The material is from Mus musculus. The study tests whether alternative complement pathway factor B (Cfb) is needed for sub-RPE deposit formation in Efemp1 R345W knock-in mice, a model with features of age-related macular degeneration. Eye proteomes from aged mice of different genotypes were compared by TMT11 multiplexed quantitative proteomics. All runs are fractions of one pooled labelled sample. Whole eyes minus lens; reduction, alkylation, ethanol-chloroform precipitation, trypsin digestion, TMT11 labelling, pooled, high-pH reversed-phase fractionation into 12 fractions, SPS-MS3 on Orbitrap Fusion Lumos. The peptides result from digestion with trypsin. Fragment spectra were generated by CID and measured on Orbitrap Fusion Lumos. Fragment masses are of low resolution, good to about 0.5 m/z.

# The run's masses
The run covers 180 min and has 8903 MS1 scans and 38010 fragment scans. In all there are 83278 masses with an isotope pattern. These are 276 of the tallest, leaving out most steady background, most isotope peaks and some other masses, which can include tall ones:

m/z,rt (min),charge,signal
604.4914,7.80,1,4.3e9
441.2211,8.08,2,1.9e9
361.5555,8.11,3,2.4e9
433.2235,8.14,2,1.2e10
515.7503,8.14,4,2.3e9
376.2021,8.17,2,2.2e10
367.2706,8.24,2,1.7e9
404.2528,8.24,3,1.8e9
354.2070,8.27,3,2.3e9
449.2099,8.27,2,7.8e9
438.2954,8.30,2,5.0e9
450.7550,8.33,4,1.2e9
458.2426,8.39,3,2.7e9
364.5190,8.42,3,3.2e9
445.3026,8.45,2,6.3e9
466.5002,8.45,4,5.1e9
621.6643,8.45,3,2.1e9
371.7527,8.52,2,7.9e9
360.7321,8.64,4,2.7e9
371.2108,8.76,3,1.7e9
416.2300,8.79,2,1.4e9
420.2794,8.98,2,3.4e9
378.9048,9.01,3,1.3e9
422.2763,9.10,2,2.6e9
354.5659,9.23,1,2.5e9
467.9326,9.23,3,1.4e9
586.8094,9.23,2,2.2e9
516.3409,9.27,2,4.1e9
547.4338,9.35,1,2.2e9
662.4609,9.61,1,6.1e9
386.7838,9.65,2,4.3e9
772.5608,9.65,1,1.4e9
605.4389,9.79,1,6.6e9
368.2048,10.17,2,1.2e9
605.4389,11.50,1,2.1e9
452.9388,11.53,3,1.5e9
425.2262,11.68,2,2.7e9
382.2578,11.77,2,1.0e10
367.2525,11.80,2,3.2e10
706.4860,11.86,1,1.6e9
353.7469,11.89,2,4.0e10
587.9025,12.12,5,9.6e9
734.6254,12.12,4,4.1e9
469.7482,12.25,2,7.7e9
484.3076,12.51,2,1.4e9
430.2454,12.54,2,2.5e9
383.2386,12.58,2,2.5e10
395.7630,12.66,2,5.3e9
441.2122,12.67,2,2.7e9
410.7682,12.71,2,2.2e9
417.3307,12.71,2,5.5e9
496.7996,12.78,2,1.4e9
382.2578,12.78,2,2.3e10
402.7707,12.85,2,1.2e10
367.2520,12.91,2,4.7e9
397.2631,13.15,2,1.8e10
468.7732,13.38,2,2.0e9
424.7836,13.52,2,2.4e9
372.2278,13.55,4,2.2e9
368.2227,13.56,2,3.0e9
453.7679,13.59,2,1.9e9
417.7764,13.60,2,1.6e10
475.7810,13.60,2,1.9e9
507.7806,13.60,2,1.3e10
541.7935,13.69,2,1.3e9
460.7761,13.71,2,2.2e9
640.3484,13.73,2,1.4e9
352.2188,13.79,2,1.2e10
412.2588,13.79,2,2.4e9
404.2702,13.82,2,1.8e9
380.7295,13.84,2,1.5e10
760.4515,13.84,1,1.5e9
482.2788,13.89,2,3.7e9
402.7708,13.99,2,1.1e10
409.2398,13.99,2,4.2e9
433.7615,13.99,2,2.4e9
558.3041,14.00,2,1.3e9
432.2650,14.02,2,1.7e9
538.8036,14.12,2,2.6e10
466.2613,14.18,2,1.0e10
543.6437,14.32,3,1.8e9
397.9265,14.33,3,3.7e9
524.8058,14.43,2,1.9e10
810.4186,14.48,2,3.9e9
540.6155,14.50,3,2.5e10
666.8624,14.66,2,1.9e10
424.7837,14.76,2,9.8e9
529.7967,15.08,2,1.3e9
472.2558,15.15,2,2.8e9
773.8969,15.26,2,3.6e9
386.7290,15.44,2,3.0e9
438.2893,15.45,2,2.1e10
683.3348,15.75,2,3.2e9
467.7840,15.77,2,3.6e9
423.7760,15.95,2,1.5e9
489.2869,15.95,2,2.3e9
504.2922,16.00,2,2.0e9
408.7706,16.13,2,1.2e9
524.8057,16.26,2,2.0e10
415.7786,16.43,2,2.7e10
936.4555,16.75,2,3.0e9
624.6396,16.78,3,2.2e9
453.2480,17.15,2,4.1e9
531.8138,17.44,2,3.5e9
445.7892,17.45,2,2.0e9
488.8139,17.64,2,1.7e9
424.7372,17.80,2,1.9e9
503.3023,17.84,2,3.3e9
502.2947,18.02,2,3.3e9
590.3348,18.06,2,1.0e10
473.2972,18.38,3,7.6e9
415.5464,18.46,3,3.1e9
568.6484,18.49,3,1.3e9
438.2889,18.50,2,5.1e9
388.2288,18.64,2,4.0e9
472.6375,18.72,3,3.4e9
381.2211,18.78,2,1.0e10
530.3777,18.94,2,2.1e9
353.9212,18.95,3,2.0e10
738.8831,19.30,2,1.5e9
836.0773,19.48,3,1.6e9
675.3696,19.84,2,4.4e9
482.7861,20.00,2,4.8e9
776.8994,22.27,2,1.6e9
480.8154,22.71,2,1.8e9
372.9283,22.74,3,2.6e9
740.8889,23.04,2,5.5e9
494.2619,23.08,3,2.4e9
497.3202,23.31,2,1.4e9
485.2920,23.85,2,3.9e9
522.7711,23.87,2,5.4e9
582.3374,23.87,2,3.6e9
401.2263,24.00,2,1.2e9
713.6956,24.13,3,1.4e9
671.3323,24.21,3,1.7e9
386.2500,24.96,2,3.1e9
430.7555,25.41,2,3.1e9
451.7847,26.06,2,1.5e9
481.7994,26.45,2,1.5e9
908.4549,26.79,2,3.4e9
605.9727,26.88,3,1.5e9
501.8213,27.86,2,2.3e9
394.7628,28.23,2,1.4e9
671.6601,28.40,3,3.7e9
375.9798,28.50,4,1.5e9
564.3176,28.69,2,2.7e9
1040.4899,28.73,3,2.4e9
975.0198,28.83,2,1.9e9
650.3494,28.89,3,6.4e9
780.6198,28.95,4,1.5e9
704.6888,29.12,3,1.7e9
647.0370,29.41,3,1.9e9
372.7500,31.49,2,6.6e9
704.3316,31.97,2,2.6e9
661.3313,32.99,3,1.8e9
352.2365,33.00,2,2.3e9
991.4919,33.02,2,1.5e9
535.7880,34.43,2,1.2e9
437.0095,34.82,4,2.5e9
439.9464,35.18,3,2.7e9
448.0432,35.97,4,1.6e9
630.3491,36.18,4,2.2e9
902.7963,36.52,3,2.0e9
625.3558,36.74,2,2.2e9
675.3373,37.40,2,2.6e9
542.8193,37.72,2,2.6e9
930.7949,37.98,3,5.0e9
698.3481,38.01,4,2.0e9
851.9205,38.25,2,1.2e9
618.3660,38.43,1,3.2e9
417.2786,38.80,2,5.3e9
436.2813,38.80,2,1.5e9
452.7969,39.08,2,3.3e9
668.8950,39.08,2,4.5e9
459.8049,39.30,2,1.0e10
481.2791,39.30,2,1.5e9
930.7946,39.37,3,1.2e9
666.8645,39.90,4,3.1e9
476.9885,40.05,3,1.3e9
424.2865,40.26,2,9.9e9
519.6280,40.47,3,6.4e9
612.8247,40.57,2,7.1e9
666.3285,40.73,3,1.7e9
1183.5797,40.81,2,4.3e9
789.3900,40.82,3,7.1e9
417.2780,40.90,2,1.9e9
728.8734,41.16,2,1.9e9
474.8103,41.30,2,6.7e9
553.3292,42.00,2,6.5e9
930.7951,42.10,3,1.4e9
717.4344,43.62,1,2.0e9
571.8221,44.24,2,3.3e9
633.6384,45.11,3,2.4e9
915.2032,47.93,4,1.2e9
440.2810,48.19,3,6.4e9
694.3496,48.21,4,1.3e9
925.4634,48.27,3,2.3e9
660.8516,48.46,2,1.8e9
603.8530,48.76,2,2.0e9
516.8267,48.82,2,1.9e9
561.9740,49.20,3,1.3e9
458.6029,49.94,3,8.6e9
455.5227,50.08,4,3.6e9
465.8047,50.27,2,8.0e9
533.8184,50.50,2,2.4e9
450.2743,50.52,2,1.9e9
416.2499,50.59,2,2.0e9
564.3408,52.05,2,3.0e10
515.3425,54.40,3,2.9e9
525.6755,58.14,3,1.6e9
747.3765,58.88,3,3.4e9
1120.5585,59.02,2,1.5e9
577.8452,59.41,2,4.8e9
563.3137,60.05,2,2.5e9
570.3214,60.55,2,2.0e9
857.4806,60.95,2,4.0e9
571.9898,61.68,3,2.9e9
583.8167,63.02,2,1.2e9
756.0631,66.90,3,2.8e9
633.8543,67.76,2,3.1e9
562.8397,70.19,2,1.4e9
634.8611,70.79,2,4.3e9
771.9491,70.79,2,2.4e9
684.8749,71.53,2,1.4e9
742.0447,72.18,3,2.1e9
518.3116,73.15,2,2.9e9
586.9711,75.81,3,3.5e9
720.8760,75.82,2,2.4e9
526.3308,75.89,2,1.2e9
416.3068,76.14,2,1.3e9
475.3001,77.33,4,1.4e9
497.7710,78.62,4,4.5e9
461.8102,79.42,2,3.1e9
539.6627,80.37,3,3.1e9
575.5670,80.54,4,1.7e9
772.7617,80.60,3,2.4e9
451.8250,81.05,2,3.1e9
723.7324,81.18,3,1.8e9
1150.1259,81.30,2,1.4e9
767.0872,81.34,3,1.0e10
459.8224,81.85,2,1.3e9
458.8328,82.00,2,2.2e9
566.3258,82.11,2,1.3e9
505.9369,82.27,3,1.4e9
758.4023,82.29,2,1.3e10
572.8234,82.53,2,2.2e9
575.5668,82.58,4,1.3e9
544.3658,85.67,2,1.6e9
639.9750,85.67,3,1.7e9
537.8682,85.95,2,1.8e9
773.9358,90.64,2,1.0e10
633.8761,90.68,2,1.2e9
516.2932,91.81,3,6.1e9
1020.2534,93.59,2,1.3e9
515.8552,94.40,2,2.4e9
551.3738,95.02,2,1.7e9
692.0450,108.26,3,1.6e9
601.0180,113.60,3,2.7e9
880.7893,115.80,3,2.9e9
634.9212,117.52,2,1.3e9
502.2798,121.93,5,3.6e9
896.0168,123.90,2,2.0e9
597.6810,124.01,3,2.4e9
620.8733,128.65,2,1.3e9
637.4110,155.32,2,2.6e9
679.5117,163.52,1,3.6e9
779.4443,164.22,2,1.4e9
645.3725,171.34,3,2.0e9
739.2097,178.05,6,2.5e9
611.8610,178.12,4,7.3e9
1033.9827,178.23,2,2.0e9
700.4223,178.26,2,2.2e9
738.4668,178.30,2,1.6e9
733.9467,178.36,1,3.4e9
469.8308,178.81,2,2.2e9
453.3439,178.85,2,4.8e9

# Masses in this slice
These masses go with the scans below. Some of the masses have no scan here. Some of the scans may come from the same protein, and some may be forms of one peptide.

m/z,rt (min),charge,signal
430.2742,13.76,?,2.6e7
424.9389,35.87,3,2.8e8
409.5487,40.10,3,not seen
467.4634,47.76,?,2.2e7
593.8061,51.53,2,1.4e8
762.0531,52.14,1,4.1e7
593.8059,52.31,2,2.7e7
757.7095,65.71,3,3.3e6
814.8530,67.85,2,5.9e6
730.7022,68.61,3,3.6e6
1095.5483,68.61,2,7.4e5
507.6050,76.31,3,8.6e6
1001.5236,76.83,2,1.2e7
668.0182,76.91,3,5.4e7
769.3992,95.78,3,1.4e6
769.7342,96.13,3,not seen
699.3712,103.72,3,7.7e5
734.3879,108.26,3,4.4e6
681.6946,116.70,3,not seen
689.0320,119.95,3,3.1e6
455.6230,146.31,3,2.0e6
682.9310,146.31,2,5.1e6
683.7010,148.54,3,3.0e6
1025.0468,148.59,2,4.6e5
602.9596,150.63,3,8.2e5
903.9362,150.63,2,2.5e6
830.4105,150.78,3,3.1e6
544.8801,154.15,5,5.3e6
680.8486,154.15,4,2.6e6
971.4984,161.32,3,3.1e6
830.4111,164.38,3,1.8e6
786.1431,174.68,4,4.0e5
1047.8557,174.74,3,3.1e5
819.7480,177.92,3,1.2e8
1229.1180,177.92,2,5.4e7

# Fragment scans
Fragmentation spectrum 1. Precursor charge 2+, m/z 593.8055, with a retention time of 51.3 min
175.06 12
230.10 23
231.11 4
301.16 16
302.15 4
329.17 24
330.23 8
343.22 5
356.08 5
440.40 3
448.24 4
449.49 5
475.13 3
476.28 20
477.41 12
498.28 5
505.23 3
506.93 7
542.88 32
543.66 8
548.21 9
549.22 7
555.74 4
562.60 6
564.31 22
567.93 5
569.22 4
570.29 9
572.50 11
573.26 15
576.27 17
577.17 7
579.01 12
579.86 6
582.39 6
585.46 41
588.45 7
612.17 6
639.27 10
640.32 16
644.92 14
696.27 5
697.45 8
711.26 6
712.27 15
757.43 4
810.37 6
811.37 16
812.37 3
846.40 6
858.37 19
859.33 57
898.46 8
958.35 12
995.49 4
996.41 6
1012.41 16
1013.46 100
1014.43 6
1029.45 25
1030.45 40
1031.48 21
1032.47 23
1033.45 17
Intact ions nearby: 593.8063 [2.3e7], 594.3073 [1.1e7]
Likeliest peptide: [+229.1629]-VFYGNSDR - 99%
From: Retinoschisin (Rs1, Q9Z1L4)
What each peak is: 329.17 [b1], 476.28 [b2], 858.37 [y7], 1012.41 [b7], 301.16 [a1], 175.06 [y1], 639.27 [b3], 548.21 [y5], 711.26 [y6], 810.37 [b5], 356.08 [y6++], 696.27 [b4], 448.24 [a2], 995.49 [b7-NH3]

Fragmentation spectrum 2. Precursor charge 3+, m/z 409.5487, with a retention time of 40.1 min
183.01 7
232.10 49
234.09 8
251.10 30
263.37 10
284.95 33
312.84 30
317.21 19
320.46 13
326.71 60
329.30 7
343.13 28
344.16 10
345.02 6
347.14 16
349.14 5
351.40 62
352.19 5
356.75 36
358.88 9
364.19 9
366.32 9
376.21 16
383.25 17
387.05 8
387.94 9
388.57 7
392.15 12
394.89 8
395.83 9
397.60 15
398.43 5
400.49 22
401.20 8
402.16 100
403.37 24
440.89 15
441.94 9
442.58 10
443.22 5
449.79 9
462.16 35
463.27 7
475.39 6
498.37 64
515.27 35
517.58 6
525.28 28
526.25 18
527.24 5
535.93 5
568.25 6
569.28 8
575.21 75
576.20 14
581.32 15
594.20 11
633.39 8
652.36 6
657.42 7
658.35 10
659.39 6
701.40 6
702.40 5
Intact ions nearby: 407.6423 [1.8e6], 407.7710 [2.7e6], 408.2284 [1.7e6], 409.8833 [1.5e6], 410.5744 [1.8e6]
Likeliest peptide: [+229.1629]-GDLHLDDGR - 99%
From: High affinity 3',5'-cyclic-AMP phosphodiesterase 7A (Pde7a, P70453)
What each peak is: 402.16 [b2], 575.21 [y5], 498.37 [b7++], 326.71 [b4++], 232.10 [y2], 356.75 [y6++], 462.16 [y4], 515.27 [b3], 383.25 [b5++], 347.14 [y3], 440.89 [b6++], 576.20 [y5 isotope], 463.27 [y4 isotope], 652.36 [b4]

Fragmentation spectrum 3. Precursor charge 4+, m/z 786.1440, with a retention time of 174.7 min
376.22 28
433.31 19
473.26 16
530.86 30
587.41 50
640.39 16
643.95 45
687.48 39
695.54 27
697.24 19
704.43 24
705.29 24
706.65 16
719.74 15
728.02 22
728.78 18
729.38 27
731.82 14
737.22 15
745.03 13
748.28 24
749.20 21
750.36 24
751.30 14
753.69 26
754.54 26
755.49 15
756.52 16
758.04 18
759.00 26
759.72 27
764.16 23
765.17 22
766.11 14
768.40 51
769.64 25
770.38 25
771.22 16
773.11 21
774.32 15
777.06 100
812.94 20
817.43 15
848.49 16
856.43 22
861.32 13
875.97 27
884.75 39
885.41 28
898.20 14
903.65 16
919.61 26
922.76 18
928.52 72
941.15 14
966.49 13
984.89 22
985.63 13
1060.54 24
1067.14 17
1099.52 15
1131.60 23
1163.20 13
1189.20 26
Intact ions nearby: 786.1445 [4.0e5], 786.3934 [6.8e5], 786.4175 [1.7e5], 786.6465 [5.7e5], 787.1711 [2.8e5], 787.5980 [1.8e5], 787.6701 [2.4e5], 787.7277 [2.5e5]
Likeliest peptide: [+229.1629]-VFNNIGADLLSGSESENREDGM[+15.9949]QGK[+229.1629] - 99%
From: SCY1-like protein 2 (Scyl2, Q8CFE4)
What each peak is: 928.52 [y15++], 587.41 [b9++], 643.95 [b10++], 687.48 [b11++ or b4-NH3], 884.75 [y14++], 530.86 [b8++], 376.22 [y1], 759.72 [b13++], 1189.20 [b20++], 704.43 [b4], 1060.54 [b8], 1131.60 [b19++], 856.43 [y13++ or b6-H2O], 984.89 [y16++], 812.94 [y12++], 433.31 [y2], 1067.14 [b18++], 817.43 [b5], 1163.20 [y20++]

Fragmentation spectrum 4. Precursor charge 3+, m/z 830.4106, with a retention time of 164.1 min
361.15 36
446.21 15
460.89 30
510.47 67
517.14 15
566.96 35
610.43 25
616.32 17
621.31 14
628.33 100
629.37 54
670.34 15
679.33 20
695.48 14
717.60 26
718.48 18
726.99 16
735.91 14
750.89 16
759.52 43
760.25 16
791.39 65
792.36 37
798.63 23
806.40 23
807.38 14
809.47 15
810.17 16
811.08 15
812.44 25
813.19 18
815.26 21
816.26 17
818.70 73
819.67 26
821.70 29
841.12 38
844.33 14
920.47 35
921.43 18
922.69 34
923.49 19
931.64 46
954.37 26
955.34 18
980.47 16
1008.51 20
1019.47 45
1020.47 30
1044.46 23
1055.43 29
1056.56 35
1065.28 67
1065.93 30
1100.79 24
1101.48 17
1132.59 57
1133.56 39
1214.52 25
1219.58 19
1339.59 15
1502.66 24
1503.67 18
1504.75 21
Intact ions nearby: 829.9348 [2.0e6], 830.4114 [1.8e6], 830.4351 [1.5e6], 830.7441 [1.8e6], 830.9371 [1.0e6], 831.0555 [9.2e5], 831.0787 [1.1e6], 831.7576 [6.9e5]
Likeliest peptide: [+229.1629]-DLYANNVLSGGTTM[+31.9898]YPGIADR - 90%
From: Actin, aortic smooth muscle (Acta2, P62737) (or a close relative)
What each peak is: 628.33 [y6], 510.47 [b7++], 1065.28 [b18++], 791.39 [y7], 1132.59 [b8], 629.37 [y6 isotope], 931.64 [b15++], 1019.47 [b7], 759.52 [b13-H2O++], 1133.56 [b8 isotope], 841.12 [b14-H2O++], 792.36 [y7 isotope], 361.15 [y3], 920.47 [b6], 922.69 [b15-H2O++], 1020.47 [b7 isotope], 460.89 [b6++], 1055.43 [y9], 954.37 [y8], 1100.79 [b19++], 806.40 [b5], 1008.51 [b17++], 679.33 [y13++], 1219.58 [b9], 921.43 [b6 isotope], 955.34 [y8 isotope], 726.99 [y14-H2O++], 1339.59 [y13-H2O], 670.34 [y13-H2O++], 807.38 [b5 isotope], 621.31 [b3], 735.91 [y14++]

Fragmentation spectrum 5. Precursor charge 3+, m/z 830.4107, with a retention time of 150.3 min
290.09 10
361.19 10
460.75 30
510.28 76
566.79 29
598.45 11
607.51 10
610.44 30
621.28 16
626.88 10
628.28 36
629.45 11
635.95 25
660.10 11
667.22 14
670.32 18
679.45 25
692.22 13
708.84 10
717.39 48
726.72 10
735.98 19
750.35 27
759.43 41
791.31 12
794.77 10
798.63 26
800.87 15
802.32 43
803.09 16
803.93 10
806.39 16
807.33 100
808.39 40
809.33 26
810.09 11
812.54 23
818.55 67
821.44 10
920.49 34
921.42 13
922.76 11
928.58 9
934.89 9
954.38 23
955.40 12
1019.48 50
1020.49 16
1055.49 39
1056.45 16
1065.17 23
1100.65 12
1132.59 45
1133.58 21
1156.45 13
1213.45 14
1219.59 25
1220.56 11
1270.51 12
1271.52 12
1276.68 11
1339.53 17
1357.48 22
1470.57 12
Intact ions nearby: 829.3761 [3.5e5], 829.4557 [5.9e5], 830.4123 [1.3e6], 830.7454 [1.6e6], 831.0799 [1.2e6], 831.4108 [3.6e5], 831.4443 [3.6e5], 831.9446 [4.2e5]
Likeliest peptide: [+229.1629]-DLYANNVLSGGTTM[+15.9949]YP[+15.9949]GIADR - 40%
From: Actin, aortic smooth muscle (Acta2, P62737) (or a close relative), if the peptide is right
What each peak is: 807.33 [y7], 510.28 [b7++], 1019.48 [b7], 1132.59 [b8], 759.43 [b13-H2O++], 808.39 [y7 isotope], 1055.49 [y9], 920.49 [b6], 460.75 [b6++], 1219.59 [b9], 635.95 [y12++], 679.45 [y13++], 1065.17 [b18++], 954.38 [y8], 1357.48 [y13], 1133.58 [b8 isotope], 735.98 [y14++], 670.32 [y13-H2O++], 1339.53 [y13-H2O], 621.28 [b3], 1020.49 [b7 isotope], 806.39 [b5], 1056.45 [y9 isotope], 667.22 [b11++], 1213.45 [y11], 921.42 [b6 isotope], 692.22 [b4], 1156.45 [y10], 955.40 [y8 isotope], 1100.65 [b19++], 1270.51 [y12], 1470.57 [y14], 1220.56 [b9 isotope], 1276.68 [b10], 708.84 [b12-H2O++], 626.88 [y12-H2O++], 290.09 [y2], 607.51 [y11++], 361.19 [y3], 934.89 [y18++]

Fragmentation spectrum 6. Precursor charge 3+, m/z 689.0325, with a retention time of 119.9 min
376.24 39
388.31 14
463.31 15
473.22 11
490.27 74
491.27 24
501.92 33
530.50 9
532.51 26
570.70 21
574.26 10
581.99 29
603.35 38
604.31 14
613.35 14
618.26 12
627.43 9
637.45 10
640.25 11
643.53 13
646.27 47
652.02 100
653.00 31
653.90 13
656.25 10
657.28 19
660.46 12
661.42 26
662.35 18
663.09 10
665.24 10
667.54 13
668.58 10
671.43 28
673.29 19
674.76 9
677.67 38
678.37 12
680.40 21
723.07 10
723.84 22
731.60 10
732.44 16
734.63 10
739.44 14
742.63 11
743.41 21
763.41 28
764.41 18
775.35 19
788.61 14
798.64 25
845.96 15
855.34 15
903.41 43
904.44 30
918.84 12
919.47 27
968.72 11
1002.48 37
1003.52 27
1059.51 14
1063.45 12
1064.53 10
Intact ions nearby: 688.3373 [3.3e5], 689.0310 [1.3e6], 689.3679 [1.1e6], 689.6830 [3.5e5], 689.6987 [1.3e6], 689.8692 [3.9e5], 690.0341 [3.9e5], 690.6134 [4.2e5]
Likeliest peptide: [+229.1629]-VM[+15.9949]EGLQVGNEC[+57.0215]LNK[+229.1629] - 99%
From: Charged multivesicular body protein 6 (Chmp6, P0C0A3)
What each peak is: 652.02 [b10++], 490.27 [y2], 646.27 [y9++], 903.41 [b6], 376.24 [y1], 603.35 [y3], 1002.48 [b7], 501.92 [b7++], 904.44 [b6 isotope], 581.99 [y8++], 763.41 [y4], 1003.52 [b7 isotope], 532.51 [y7++], 491.27 [y2 isotope], 775.35 [b5], 604.31 [y3 isotope], 1059.51 [b8], 788.61 [b12++], 1063.45 [y7], 473.22 [y2-NH3], 1064.53 [y7 isotope], 530.50 [b8++]

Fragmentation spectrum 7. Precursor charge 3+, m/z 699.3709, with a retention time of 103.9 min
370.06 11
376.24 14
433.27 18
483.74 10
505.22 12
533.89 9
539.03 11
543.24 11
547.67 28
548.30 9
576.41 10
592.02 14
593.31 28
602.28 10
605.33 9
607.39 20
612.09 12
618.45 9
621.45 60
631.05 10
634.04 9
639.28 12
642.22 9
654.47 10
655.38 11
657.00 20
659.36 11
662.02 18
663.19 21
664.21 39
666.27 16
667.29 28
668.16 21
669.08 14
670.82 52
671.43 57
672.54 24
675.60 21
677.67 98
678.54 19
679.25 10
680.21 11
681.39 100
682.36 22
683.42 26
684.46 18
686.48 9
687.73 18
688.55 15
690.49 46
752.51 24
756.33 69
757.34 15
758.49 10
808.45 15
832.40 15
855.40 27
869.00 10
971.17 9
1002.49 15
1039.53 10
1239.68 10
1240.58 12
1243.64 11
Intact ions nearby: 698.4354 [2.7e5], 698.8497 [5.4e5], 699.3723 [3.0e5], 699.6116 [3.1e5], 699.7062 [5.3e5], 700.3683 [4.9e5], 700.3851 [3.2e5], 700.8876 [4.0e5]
Likeliest peptide: [+229.1629]-AAEGIHTGQFVYC[+57.0215]GK[+229.1629] - 99%
From: Large ribosomal subunit protein uL2 (Rpl8, P62918)
What each peak is: 756.33 [y4], 621.45 [b10++], 670.82 [b11++], 593.31 [y3], 547.67 [b9++], 855.40 [y5], 752.51 [b12++], 433.27 [y2], 662.02 [b11-H2O++], 1002.49 [y6], 808.45 [b6], 832.40 [b13++], 757.34 [y4 isotope], 376.24 [y1], 483.74 [b8++]

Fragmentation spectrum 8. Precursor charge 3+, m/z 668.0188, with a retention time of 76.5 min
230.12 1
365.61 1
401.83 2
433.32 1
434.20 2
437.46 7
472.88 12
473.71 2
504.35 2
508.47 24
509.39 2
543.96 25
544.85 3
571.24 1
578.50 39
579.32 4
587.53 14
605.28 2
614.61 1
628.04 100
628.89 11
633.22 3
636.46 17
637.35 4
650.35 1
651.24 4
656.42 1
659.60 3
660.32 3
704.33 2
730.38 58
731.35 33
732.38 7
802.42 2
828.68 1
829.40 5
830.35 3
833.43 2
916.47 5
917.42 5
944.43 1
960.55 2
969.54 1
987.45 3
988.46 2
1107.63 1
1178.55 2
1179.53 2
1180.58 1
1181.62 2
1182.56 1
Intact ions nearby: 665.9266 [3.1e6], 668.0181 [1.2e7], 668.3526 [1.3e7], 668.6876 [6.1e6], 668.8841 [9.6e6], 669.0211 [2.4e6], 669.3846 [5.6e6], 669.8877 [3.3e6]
Likeliest peptide: [+229.1629]-EESGAVAAAASVPAQSTAR - 99%
From: Apoptosis-associated speck-like protein containing a CARD (Pycard, Q9EPB4)
What each peak is: 628.04 [b12-H2O++], 730.38 [y7], 578.50 [b11-H2O++], 731.35 [y7 isotope], 543.96 [b10++], 508.47 [b9++], 636.46 [b12++], 587.53 [b11++], 472.88 [b8++], 916.47 [y9], 829.40 [y8], 830.35 [y8 isotope], 633.22 [y6], 987.45 [y10], 802.42 [b6], 988.46 [y10 isotope]

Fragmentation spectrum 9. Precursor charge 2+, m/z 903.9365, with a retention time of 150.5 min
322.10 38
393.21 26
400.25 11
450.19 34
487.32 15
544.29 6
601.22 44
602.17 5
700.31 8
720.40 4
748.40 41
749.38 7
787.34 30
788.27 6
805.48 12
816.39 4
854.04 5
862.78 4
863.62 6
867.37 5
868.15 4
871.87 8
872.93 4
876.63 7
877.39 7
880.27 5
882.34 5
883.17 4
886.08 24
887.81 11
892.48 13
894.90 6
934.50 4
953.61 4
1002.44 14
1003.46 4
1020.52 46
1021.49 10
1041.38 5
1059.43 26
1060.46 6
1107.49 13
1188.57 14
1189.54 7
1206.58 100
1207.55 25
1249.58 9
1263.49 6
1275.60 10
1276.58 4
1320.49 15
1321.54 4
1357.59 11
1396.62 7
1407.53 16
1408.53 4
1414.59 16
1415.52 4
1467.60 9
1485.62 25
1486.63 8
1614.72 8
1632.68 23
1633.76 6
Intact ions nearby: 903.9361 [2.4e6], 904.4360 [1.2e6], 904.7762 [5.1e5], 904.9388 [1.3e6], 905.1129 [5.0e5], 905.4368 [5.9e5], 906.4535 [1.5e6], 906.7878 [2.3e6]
Likeliest peptide: [+229.1629]-GLSGGFGSQSVC[+47.9847]GAFR - 90%
From: Keratin, type II cuticular Hb1 (Krt81, Q9ERE2) (or a close relative)
What each peak is: 1206.58 [y11 or b11], 1020.52 [b9], 601.22 [y5], 748.40 [b6], 322.10 [y2], 450.19 [y4], 787.34 [y7], 1059.43 [y10], 393.21 [y3], 1485.62 [b14], 1632.68 [b15], 1414.59 [b13], 1407.53 [y14], 1320.49 [y13], 487.32 [b3], 1188.57 [b11-H2O], 1002.44 [y9], 892.48 [b8], 1107.49 [b10], 805.48 [b7], 400.25 [b2], 1357.59 [b12], 1021.49 [b9 isotope], 1467.60 [b14-H2O], 700.31 [y6], 1614.72 [b15-H2O], 1486.63 [b14 isotope], 1396.62 [b13-H2O], 749.38 [b6 isotope], 1633.76 [b15 isotope], 1263.49 [y12], 1060.46 [y10 isotope], 544.29 [b4], 894.90 [p-H2O++], 788.27 [y7 isotope], 602.17 [y5 isotope], 1041.38 [y10-H2O], 1415.52 [b13 isotope], 1408.53 [y14 isotope], 1321.54 [y13 isotope], 720.40 [a6]

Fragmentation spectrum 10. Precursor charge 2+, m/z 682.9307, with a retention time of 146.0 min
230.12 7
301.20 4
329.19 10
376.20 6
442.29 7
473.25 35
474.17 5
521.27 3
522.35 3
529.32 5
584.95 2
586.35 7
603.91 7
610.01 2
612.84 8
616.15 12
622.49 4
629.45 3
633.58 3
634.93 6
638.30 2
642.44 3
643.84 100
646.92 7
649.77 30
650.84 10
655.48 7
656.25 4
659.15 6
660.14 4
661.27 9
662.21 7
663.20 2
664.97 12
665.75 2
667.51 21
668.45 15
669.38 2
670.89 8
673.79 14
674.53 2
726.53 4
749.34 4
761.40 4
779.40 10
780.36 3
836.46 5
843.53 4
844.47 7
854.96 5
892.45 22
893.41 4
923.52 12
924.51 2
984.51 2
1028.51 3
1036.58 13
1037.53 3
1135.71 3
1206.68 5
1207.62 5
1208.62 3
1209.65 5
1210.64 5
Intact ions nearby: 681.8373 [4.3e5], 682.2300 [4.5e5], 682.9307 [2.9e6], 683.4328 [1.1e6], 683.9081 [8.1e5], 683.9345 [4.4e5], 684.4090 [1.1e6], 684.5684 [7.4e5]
Likeliest peptide: [+229.1629]-VISSYLPK[+229.1629] - 99%
From: Sodium- and chloride-dependent transporter XTRP3A (Slc6a20a, Q8VDB9)
What each peak is: 473.25 [y2], 892.45 [b6], 673.79 [p-H2O++], 1036.58 [y7], 923.52 [y6], 779.40 [b5], 329.19 [b1], 586.35 [y3], 442.29 [b2], 376.20 [y1], 529.32 [b3], 836.46 [y5], 474.17 [y2 isotope], 301.20 [a1], 893.41 [b6 isotope], 749.34 [y4], 761.40 [b5-H2O], 1037.53 [y7 isotope], 780.36 [b5 isotope], 924.51 [y6 isotope]

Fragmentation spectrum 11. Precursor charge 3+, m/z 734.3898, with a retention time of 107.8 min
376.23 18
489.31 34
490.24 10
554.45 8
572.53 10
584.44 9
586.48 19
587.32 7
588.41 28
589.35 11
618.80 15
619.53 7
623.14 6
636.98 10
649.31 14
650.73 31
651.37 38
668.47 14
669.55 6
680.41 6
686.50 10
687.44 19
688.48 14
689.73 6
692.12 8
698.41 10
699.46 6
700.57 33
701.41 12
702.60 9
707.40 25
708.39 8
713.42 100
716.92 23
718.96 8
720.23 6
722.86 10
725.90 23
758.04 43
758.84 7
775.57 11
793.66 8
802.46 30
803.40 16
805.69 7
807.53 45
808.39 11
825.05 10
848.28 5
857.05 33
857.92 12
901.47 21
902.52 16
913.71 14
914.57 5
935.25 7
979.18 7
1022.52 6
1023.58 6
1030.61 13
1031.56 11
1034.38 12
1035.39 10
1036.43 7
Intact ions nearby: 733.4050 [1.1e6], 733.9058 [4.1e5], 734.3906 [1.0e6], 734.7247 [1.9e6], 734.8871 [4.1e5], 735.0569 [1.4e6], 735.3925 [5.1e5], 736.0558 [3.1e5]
Likeliest peptide: [+229.1629]-EEGNEM[+15.9949]VHEVDVVIK[+229.1629] - 99%
From: Coagulation factor X (F10, O88947)
What each peak is: 807.53 [b12++], 758.04 [b11++], 489.31 [y2], 700.57 [b10++], 857.05 [b13++], 650.73 [b9++], 802.46 [y5], 588.41 [y3], 707.40 [y10++], 901.47 [y6], 586.48 [b8++], 687.44 [y4], 376.23 [y1], 803.40 [y5 isotope], 1030.61 [y7], 1034.38 [b7], 589.35 [y3 isotope], 490.24 [y2 isotope], 1035.39 [b7 isotope], 584.44 [y8++], 935.25 [b6]

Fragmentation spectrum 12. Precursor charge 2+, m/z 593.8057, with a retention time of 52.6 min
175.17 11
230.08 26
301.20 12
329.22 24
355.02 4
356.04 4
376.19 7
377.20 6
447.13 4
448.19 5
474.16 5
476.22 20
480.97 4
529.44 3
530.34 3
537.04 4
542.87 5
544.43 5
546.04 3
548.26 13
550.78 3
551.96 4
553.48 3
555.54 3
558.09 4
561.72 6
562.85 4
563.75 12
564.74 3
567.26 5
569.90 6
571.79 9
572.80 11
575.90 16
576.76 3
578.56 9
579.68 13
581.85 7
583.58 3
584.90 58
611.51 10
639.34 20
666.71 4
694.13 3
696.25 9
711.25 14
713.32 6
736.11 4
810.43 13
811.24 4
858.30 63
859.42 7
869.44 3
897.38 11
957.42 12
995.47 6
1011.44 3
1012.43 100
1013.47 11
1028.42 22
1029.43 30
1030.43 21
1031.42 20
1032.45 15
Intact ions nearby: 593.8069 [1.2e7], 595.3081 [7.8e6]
Same precursor as scan 1. The peaks in common include scan 1's b3, b4, b5, b7, y1, y5, y6 and y7.
Likeliest peptide: [+229.1629]-VFYGNSDR - 99%
From: Retinoschisin (Rs1, Q9Z1L4)
What each peak is: 1012.43 [b7], 858.30 [y7], 584.90 [p-H2O++], 329.22 [b1], 476.22 [b2], 639.34 [b3], 711.25 [y6], 810.43 [b5], 548.26 [y5], 301.20 [a1], 1013.47 [b7 isotope], 897.38 [b6], 175.17 [y1], 696.25 [b4], 859.42 [y7 isotope], 995.47 [b7-NH3], 448.19 [a2], 474.16 [y4-NH3], 811.24 [b5 isotope], 869.44 [a6]

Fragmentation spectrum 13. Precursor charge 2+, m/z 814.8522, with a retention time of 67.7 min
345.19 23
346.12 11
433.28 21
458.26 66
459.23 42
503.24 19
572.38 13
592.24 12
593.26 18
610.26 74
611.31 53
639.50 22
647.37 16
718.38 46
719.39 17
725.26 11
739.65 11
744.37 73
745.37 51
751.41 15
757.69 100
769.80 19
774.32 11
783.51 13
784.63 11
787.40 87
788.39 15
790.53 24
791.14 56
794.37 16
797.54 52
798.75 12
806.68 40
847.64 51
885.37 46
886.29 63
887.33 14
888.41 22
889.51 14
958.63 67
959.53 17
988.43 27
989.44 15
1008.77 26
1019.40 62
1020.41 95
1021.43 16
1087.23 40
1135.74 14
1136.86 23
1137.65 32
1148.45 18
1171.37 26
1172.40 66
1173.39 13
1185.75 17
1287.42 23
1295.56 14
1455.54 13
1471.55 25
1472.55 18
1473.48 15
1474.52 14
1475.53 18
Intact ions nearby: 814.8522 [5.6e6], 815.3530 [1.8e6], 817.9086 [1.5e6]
Likeliest peptide: [+229.1629]-LDNGDC[+57.0215]DQFC[+57.0215]R - 99%
From: Coagulation factor X (F10, O88947)
What each peak is: 610.26 [y4], 744.37 [b5], 458.26 [b2], 1019.40 [b7], 885.37 [y6], 1171.37 [y9], 593.26 [y4-NH3], 572.38 [b3], 592.24 [y4-H2O], 725.26 [y5]

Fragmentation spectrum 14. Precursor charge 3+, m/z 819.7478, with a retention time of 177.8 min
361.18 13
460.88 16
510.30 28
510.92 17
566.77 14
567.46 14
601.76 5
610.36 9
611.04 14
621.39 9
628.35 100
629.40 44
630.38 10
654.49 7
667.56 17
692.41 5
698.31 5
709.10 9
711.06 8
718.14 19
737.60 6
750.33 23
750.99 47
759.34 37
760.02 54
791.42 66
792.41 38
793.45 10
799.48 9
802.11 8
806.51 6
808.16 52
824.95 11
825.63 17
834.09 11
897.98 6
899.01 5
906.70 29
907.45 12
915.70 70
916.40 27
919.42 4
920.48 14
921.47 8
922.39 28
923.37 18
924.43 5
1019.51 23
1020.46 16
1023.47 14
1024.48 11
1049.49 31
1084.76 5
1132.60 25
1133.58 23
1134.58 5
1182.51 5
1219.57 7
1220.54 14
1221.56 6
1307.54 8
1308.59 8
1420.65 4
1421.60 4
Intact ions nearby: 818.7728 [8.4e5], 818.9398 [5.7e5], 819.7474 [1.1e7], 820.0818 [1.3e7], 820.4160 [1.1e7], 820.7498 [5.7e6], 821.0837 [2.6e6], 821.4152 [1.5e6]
Against scan 4, this peptide measures about 31.99 Da lighter. Recurring here: that scan's b6++, b7, b7++, b8, b9, y3, y6 and y7. Shifted by that mass, divided by the ion's charge: scan 4's b15++ to 915.70, b18++ to 1049.49, b19++ to 1084.76, y8 to 922.39, y9 to 1023.47.
Likeliest peptide: [+229.1629]-DLYANNVLSGGTTMYPGIADR - 99%
From: Actin, aortic smooth muscle (Acta2, P62737) (or a close relative)
What each peak is: 628.35 [y6], 915.70 [b15++], 791.42 [y7], 629.40 [y6 isotope], 792.41 [y7 isotope], 759.34 [b13-H2O++], 1049.49 [b18++], 922.39 [y8], 510.30 [b7++], 1132.60 [b8], 1019.51 [b7], 718.14 [b12++], 923.37 [y8 isotope], 667.56 [b11++], 460.88 [b6++], 1020.46 [b7 isotope], 920.48 [b6], 566.77 [b8++], 1023.47 [y9], 1220.54 [y12-H2O], 361.18 [y3], 834.09 [b14++], 1024.48 [y9 isotope], 824.95 [b14-H2O++], 621.39 [b3], 610.36 [y6-H2O or b9++], 709.10 [b12-H2O++], 1308.59 [y13-NH3], 921.47 [b6 isotope], 1307.54 [y13-H2O], 711.06 [y14-H2O++], 1219.57 [b9], 654.49 [y13-H2O++], 806.51 [b5], 692.41 [b4], 1084.76 [b19++], 1421.60 [y14-NH3], 1420.65 [y14-H2O], 919.42 [y18++]

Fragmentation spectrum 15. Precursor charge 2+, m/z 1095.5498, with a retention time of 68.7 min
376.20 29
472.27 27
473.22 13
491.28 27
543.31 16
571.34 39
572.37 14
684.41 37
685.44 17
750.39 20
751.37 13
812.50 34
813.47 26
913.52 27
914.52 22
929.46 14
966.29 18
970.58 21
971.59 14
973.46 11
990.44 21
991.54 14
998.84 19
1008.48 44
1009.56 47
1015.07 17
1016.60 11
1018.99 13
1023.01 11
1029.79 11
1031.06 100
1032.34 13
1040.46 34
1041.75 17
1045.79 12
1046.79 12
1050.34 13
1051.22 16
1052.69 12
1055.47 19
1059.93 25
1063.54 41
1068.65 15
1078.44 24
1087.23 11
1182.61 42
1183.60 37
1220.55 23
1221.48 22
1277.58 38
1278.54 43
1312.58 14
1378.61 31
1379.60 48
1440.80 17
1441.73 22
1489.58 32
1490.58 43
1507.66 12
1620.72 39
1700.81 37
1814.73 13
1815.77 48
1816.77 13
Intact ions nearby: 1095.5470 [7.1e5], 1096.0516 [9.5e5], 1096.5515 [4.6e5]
Likeliest peptide: [+229.1629]-NQVIQTGPDEEGSDDK[+229.1629] - 99%
From: Importin-7 (Ipo7, Q9EPL8)
What each peak is: 1008.48 [y7], 1182.61 [b9], 571.34 [b3], 1277.58 [y10], 1183.60 [b9 isotope], 684.41 [b4], 812.50 [b5], 1378.61 [y11], 376.20 [y1], 472.27 [b2], 491.28 [y2], 913.52 [b6], 1220.55 [y9], 1221.48 [y9 isotope], 990.44 [y7-H2O], 970.58 [b7], 750.39 [y5], 685.44 [b4 isotope], 1440.80 [b11], 543.31 [a3], 971.59 [b7 isotope], 572.37 [b3 isotope], 991.54 [y7-H2O isotope], 1814.73 [b15]

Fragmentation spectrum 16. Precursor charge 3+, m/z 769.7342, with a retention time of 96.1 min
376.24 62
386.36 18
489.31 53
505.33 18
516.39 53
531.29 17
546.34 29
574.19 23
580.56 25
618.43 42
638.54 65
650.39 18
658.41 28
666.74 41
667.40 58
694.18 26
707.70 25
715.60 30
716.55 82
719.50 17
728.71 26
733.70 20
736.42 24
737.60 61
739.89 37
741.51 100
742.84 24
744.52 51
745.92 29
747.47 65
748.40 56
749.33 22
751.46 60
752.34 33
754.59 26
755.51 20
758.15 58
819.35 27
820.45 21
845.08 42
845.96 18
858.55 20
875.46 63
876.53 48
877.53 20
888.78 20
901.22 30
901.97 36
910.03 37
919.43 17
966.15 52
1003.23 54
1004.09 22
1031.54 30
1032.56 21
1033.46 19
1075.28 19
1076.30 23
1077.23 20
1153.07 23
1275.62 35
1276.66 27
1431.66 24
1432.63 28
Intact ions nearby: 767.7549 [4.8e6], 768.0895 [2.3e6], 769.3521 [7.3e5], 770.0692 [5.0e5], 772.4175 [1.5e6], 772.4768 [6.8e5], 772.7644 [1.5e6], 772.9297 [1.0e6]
Likeliest peptide: [+229.1629]-GSLSSEENNQGVQEELK[+229.1629] via the M+1 peak - 98%
From: Rab effector MyRIP (Myrip, Q8K3I4)
What each peak is: 716.55 [b12++], 638.54 [b10++], 747.47 [y4], 875.46 [y5], 376.24 [y1], 489.31 [y2], 516.39 [y7++], 966.15 [b16++], 845.08 [b14++], 618.43 [y3], 666.74 [b11++], 1275.62 [b10], 1031.54 [y7], 546.34 [a4], 1276.66 [b10 isotope], 694.18 [y10++], 580.56 [y8++], 1431.66 [b12], 574.19 [b9++ or b4], 1032.56 [y7 isotope], 919.43 [b7]

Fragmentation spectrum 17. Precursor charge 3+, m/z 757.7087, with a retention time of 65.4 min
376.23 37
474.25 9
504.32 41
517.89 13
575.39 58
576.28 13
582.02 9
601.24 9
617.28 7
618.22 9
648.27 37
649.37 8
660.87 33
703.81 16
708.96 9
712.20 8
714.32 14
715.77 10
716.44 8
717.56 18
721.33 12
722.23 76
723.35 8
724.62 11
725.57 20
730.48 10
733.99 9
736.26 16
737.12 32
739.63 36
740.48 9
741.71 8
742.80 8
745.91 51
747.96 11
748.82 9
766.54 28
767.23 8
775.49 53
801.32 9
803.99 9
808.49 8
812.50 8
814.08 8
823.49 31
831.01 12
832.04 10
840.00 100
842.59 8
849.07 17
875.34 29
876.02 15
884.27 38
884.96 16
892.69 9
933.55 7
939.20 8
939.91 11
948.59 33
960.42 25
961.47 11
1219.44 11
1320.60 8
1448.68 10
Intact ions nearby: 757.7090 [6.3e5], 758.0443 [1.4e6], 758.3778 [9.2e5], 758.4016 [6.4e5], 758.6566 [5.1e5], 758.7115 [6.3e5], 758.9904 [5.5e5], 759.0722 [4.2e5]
Likeliest peptide: [+229.1629]-DESSPSQSGDTQTFAQK[+229.1629] - 99%
From: Golgin subfamily A member 4 (Golga4, Q91VW5)
What each peak is: 840.00 [b14-H2O++], 722.23 [y4], 575.39 [y3], 775.49 [b13++], 504.32 [y2], 884.27 [b15++], 648.27 [b4], 376.23 [y1], 660.87 [b11++], 948.59 [b16++], 823.49 [y5], 875.34 [b15-H2O++], 766.54 [b13-H2O++], 960.42 [b7], 849.07 [b14++], 576.28 [y3 isotope], 1219.44 [b10], 961.47 [b7 isotope], 1448.68 [b12], 715.77 [b12-H2O++], 474.25 [b2], 601.24 [b10-H2O++], 1320.60 [b11], 812.50 [y13++], 723.35 [y4 isotope], 649.37 [b4 isotope], 933.55 [y6-H2O]

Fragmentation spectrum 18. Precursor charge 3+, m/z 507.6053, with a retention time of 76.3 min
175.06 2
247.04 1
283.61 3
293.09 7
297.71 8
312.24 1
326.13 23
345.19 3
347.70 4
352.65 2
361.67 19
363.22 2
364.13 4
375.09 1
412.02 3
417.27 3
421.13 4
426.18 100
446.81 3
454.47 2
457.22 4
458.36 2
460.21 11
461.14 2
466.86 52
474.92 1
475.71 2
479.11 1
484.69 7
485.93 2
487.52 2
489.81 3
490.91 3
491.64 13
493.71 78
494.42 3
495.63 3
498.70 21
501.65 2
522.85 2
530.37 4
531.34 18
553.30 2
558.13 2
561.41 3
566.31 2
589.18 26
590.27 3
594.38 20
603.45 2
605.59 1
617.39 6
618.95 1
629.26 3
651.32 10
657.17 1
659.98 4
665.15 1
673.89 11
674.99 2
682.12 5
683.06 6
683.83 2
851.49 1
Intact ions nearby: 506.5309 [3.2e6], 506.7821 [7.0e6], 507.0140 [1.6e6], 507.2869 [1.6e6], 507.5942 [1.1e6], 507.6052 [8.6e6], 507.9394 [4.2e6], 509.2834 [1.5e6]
Likeliest peptide: [+229.1629]-DDEFRVNQLR - 95%
From: GDP-Man:Man(3)GlcNAc(2)-PP-Dol alpha-1,2-mannosyltransferase (Alg11, Q3TZM9)
What each peak is: 466.86 [y7++], 589.18 [b3], 531.34 [y8++], 460.21 [b2], 673.89 [b9++], 617.39 [b8++], 530.37 [y4], 629.26 [y5], 345.19 [b1], 446.81 [b5++], 590.27 [b3 isotope], 461.14 [b2 isotope]

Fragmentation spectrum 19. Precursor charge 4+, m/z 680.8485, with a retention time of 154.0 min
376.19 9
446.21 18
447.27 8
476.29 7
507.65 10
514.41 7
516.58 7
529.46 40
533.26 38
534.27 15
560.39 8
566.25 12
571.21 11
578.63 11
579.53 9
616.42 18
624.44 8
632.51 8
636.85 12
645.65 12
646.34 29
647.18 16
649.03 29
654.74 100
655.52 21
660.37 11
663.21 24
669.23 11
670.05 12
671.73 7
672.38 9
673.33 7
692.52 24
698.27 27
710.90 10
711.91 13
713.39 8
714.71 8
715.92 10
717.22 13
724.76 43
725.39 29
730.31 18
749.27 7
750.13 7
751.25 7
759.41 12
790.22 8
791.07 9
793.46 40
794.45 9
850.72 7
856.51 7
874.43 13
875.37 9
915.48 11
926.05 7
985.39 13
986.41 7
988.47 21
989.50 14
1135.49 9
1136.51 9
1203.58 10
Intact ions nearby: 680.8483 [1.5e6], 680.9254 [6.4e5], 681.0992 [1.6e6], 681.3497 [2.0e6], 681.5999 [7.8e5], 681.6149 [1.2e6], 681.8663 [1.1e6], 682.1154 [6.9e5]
Likeliest peptide: [+229.1629]-HSEDTADRPPLHFNDLLGFGPR - 99%
From: Cytochrome P450 (Cyp2d22, Q9JKY7)
What each peak is: 654.74 [b15+++], 724.76 [b11++], 793.46 [b12++], 529.46 [b12+++], 533.26 [y5], 646.34 [y6], 698.27 [b4], 988.47 [y9], 647.18 [y6 isotope], 534.27 [y5 isotope], 989.50 [y9 isotope], 874.43 [y8], 985.39 [b7], 636.85 [y11++], 759.41 [y7], 571.21 [b8++], 715.92 [b11-H2O++], 875.37 [y8 isotope], 1135.49 [y10], 713.39 [y19+++], 926.05 [y16++], 476.29 [y4], 986.41 [b7 isotope], 856.51 [y8-H2O]

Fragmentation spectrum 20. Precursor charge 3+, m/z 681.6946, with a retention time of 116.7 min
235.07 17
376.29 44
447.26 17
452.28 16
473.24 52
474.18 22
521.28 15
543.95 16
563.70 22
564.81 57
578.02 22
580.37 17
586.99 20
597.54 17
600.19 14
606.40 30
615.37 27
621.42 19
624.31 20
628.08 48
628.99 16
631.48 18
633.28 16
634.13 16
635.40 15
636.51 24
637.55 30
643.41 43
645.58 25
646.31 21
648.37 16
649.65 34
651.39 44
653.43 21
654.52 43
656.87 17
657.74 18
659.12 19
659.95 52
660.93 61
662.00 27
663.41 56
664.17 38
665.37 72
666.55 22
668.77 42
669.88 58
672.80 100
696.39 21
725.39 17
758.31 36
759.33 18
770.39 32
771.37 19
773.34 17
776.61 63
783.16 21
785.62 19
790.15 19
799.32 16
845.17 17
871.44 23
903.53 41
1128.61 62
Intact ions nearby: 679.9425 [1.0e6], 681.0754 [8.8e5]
Likeliest peptide: [+229.1629]-AALDGTP[+15.9949]GMIGYGM[+15.9949]AK[+229.1629] - 25%; [+229.1629]-AALDGTPGM[+15.9949]IGYGM[+15.9949]AK[+229.1629] - 15%
From: Dihydropteridine reductase (Qdpr, Q8BVI4), if the peptide is right
What each peak is for the leading candidate: 651.39 [y4], 376.29 [y1], 643.41 [y10++], 758.31 [b6], 606.40 [b11-H2O++], 615.37 [b11++], 871.44 [y6 or b7], 586.99 [y9++ or b10++], 759.33 [b6 isotope], 447.26 [y2], 725.39 [b13++], 799.32 [b14++], 633.28 [y4-H2O], 521.28 [b9-H2O++], 600.19 [b4]

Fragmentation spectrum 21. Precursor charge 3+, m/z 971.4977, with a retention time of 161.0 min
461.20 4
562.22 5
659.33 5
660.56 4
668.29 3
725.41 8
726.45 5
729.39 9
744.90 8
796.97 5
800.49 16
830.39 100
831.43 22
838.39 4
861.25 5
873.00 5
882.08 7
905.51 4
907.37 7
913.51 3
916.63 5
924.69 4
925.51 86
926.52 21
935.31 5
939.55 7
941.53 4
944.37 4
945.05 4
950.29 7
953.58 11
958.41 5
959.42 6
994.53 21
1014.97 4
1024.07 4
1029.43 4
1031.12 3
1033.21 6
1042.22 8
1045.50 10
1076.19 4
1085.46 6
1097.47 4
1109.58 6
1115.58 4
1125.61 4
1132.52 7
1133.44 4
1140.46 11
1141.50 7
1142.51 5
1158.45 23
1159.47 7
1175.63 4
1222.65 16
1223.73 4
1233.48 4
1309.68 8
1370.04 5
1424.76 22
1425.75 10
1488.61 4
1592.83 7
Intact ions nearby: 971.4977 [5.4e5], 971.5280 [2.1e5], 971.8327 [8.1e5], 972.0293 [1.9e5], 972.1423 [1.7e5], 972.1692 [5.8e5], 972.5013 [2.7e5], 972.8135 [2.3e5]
Likeliest peptide: [+229.1629]-TLLGDPVPSLSDPASTSSQPGSQSQAR - 99%
From: Arf-GAP domain and FG repeat-containing protein 2 (Agfg2, Q80WC7)
What each peak is: 830.39 [y8], 925.51 [b7], 831.43 [y8 isotope], 1424.76 [b12], 926.52 [b7 isotope], 994.53 [y20++ or a8], 1222.65 [b10], 1425.75 [b12 isotope], 1045.50 [y10], 729.39 [b5], 744.90 [y15++], 1309.68 [b11], 1132.52 [y11], 1592.83 [b14], 1109.58 [b9], 958.41 [y9], 659.33 [y6-NH3], 796.97 [b14++], 1223.73 [b10 isotope], 461.20 [y4], 1233.48 [y12], 1488.61 [y15], 1133.44 [y11 isotope]

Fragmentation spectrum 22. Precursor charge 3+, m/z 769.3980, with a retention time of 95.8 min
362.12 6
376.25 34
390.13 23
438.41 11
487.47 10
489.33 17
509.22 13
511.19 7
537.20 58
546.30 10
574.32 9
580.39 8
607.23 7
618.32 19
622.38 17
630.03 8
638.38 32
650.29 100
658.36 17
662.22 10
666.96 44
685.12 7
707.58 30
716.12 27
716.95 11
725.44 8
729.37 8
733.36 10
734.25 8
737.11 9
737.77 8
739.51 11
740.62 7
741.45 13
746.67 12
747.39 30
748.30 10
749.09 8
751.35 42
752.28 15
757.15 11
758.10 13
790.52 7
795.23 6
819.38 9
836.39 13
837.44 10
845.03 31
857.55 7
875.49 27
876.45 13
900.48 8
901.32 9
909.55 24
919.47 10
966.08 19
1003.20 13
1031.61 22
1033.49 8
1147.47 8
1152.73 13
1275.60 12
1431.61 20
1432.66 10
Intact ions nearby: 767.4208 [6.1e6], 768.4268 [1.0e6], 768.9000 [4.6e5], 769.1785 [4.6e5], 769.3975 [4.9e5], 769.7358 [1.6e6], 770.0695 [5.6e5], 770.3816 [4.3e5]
Likeliest peptide: [+229.1629]-GSLSSEENNQGVQEELK[+229.1629] - 99%
From: Rab effector MyRIP (Myrip, Q8K3I4)
What each peak is: 666.96 [b11++], 376.25 [y1], 638.38 [b10++], 845.03 [b14++], 747.39 [y4], 875.49 [y5], 909.55 [b15++], 1031.61 [y7], 1431.61 [b12], 618.32 [y3], 966.08 [b16++], 489.33 [y2], 876.45 [y5 isotope], 1275.60 [b10], 438.41 [y5++], 546.30 [a4], 748.30 [y4 isotope], 919.47 [b7], 1432.66 [b12 isotope], 574.32 [b4], 729.37 [y4-H2O], 1147.47 [b9], 580.39 [y8++], 900.48 [b15-H2O++], 1033.49 [b8], 790.52 [b6], 857.55 [y5-H2O]

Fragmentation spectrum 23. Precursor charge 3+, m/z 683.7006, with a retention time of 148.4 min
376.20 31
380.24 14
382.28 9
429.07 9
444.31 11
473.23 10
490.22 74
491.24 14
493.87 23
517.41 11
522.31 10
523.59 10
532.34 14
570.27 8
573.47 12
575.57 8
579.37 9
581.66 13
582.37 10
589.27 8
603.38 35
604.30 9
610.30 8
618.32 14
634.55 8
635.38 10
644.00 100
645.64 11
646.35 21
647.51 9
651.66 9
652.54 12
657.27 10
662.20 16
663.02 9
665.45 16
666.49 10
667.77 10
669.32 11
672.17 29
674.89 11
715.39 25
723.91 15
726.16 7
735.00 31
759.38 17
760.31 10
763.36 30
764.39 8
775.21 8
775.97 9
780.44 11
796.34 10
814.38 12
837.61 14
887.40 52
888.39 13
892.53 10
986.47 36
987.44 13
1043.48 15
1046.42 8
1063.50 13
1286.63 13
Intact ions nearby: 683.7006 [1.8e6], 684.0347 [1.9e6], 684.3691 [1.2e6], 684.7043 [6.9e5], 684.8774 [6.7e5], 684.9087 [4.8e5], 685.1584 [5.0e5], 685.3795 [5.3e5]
Against scan 6, the neutral mass is about 16.00 Da lighter. The peaks in common include scan 6's y1, y2, y3, y4, y7, y7++ and y8++. Moved by the same mass, divided by the ion's charge: scan 6's b5 to 759.38, b6 to 887.40, b7 to 986.47, b7++ to 493.87, b8 to 1043.48.
Likeliest peptide: [+229.1629]-VMEGLQVGNEC[+57.0215]LNK[+229.1629] - 99%
From: Charged multivesicular body protein 6 (Chmp6, P0C0A3)
What each peak is: 644.00 [b10++], 490.22 [y2], 887.40 [b6], 986.47 [b7], 603.38 [y3], 376.20 [y1], 763.36 [y4], 493.87 [b7++], 759.38 [b5], 723.91 [b11++], 1043.48 [b8], 491.24 [y2 isotope], 532.34 [y7++], 837.61 [b13++], 618.32 [a4], 987.44 [b7 isotope], 581.66 [y8++], 888.39 [b6 isotope], 1286.63 [b10], 1063.50 [y7], 780.44 [b12++], 473.23 [y2-NH3], 522.31 [b8++], 892.53 [y5], 760.31 [b5 isotope], 604.30 [y3 isotope], 579.37 [b9++], 382.28 [y4++], 764.39 [y4 isotope], 589.27 [b3], 1046.42 [y7-NH3], 570.27 [b9-H2O++]

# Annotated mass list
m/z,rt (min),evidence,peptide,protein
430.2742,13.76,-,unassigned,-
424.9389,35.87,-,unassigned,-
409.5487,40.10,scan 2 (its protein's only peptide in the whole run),[+229.1629]-GDLHLDDGR,Pde7a (rests on one peptide)
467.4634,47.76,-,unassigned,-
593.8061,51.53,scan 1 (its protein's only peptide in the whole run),[+229.1629]-VFYGNSDR,Rs1 (rests on one peptide)
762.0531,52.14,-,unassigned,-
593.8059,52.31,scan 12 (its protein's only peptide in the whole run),[+229.1629]-VFYGNSDR,Rs1 (rests on one peptide)
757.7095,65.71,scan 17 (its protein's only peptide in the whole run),[+229.1629]-DESSPSQSGDTQTFAQK[+229.1629],Golga4 (rests on one peptide)
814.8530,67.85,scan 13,[+229.1629]-LDNGDC[+57.0215]DQFC[+57.0215]R,F10
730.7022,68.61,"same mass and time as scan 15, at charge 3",[+229.1629]-NQVIQTGPDEEGSDDK[+229.1629],Ipo7
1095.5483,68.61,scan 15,[+229.1629]-NQVIQTGPDEEGSDDK[+229.1629],Ipo7
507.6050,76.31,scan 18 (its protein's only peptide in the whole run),[+229.1629]-DDEFRVNQLR,Alg11 (rests on one peptide)
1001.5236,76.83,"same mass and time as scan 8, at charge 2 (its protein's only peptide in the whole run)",[+229.1629]-EESGAVAAAASVPAQSTAR,Pycard (rests on one peptide)
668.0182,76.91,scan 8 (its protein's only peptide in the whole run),[+229.1629]-EESGAVAAAASVPAQSTAR,Pycard (rests on one peptide)
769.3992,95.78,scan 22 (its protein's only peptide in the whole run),[+229.1629]-GSLSSEENNQGVQEELK[+229.1629],Myrip (rests on one peptide)
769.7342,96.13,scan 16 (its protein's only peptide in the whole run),[+229.1629]-GSLSSEENNQGVQEELK[+229.1629] via the M+1 peak,Myrip (rests on one peptide)
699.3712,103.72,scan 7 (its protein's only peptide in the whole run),[+229.1629]-AAEGIHTGQFVYC[+57.0215]GK[+229.1629],Rpl8 (rests on one peptide)
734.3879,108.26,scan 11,[+229.1629]-EEGNEM[+15.9949]VHEVDVVIK[+229.1629],F10
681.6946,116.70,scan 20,[+229.1629]-AALDGTP[+15.9949]GMIGYGM[+15.9949]AK[+229.1629] (only a guess),"Qdpr, if the peptide is right"
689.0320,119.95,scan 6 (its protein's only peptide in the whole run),[+229.1629]-VM[+15.9949]EGLQVGNEC[+57.0215]LNK[+229.1629],Chmp6 (rests on one peptide)
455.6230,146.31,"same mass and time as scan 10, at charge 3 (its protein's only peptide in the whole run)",[+229.1629]-VISSYLPK[+229.1629],Slc6a20a (rests on one peptide)
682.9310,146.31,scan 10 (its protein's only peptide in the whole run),[+229.1629]-VISSYLPK[+229.1629],Slc6a20a (rests on one peptide)
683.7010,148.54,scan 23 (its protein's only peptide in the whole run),[+229.1629]-VMEGLQVGNEC[+57.0215]LNK[+229.1629],Chmp6 (rests on one peptide)
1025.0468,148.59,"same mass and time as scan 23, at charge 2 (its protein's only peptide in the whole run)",[+229.1629]-VMEGLQVGNEC[+57.0215]LNK[+229.1629],Chmp6 (rests on one peptide)
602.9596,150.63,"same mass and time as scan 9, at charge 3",[+229.1629]-GLSGGFGSQSVC[+47.9847]GAFR,Krt81 (or a close relative)
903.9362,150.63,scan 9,[+229.1629]-GLSGGFGSQSVC[+47.9847]GAFR,Krt81 (or a close relative)
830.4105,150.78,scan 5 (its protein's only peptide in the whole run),[+229.1629]-DLYANNVLSGGTTM[+15.9949]YP[+15.9949]GIADR (only a guess),"Acta2 (or a close relative), if the peptide is right (rests on one peptide)"
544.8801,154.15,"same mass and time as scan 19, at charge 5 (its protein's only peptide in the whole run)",[+229.1629]-HSEDTADRPPLHFNDLLGFGPR,Cyp2d22 (rests on one peptide)
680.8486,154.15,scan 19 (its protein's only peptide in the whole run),[+229.1629]-HSEDTADRPPLHFNDLLGFGPR,Cyp2d22 (rests on one peptide)
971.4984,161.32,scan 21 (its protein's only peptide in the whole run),[+229.1629]-TLLGDPVPSLSDPASTSSQPGSQSQAR,Agfg2 (rests on one peptide)
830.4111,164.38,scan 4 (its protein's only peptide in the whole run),[+229.1629]-DLYANNVLSGGTTM[+31.9898]YPGIADR,Acta2 (or a close relative) (rests on one peptide)
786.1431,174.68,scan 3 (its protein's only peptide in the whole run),[+229.1629]-VFNNIGADLLSGSESENREDGM[+15.9949]QGK[+229.1629],Scyl2 (rests on one peptide)
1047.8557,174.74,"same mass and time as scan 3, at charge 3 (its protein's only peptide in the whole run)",[+229.1629]-VFNNIGADLLSGSESENREDGM[+15.9949]QGK[+229.1629],Scyl2 (rests on one peptide)
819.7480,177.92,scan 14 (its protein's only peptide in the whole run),[+229.1629]-DLYANNVLSGGTTMYPGIADR,Acta2 (or a close relative) (rests on one peptide)
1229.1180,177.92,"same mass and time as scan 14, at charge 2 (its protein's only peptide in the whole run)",[+229.1629]-DLYANNVLSGGTTMYPGIADR,Acta2 (or a close relative) (rests on one peptide)

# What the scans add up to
- Scans 11 and 13: 2 peptides of Coagulation factor X (F10, O88947). These scans cover residues 131-141 and 293-307 of its 481 residues.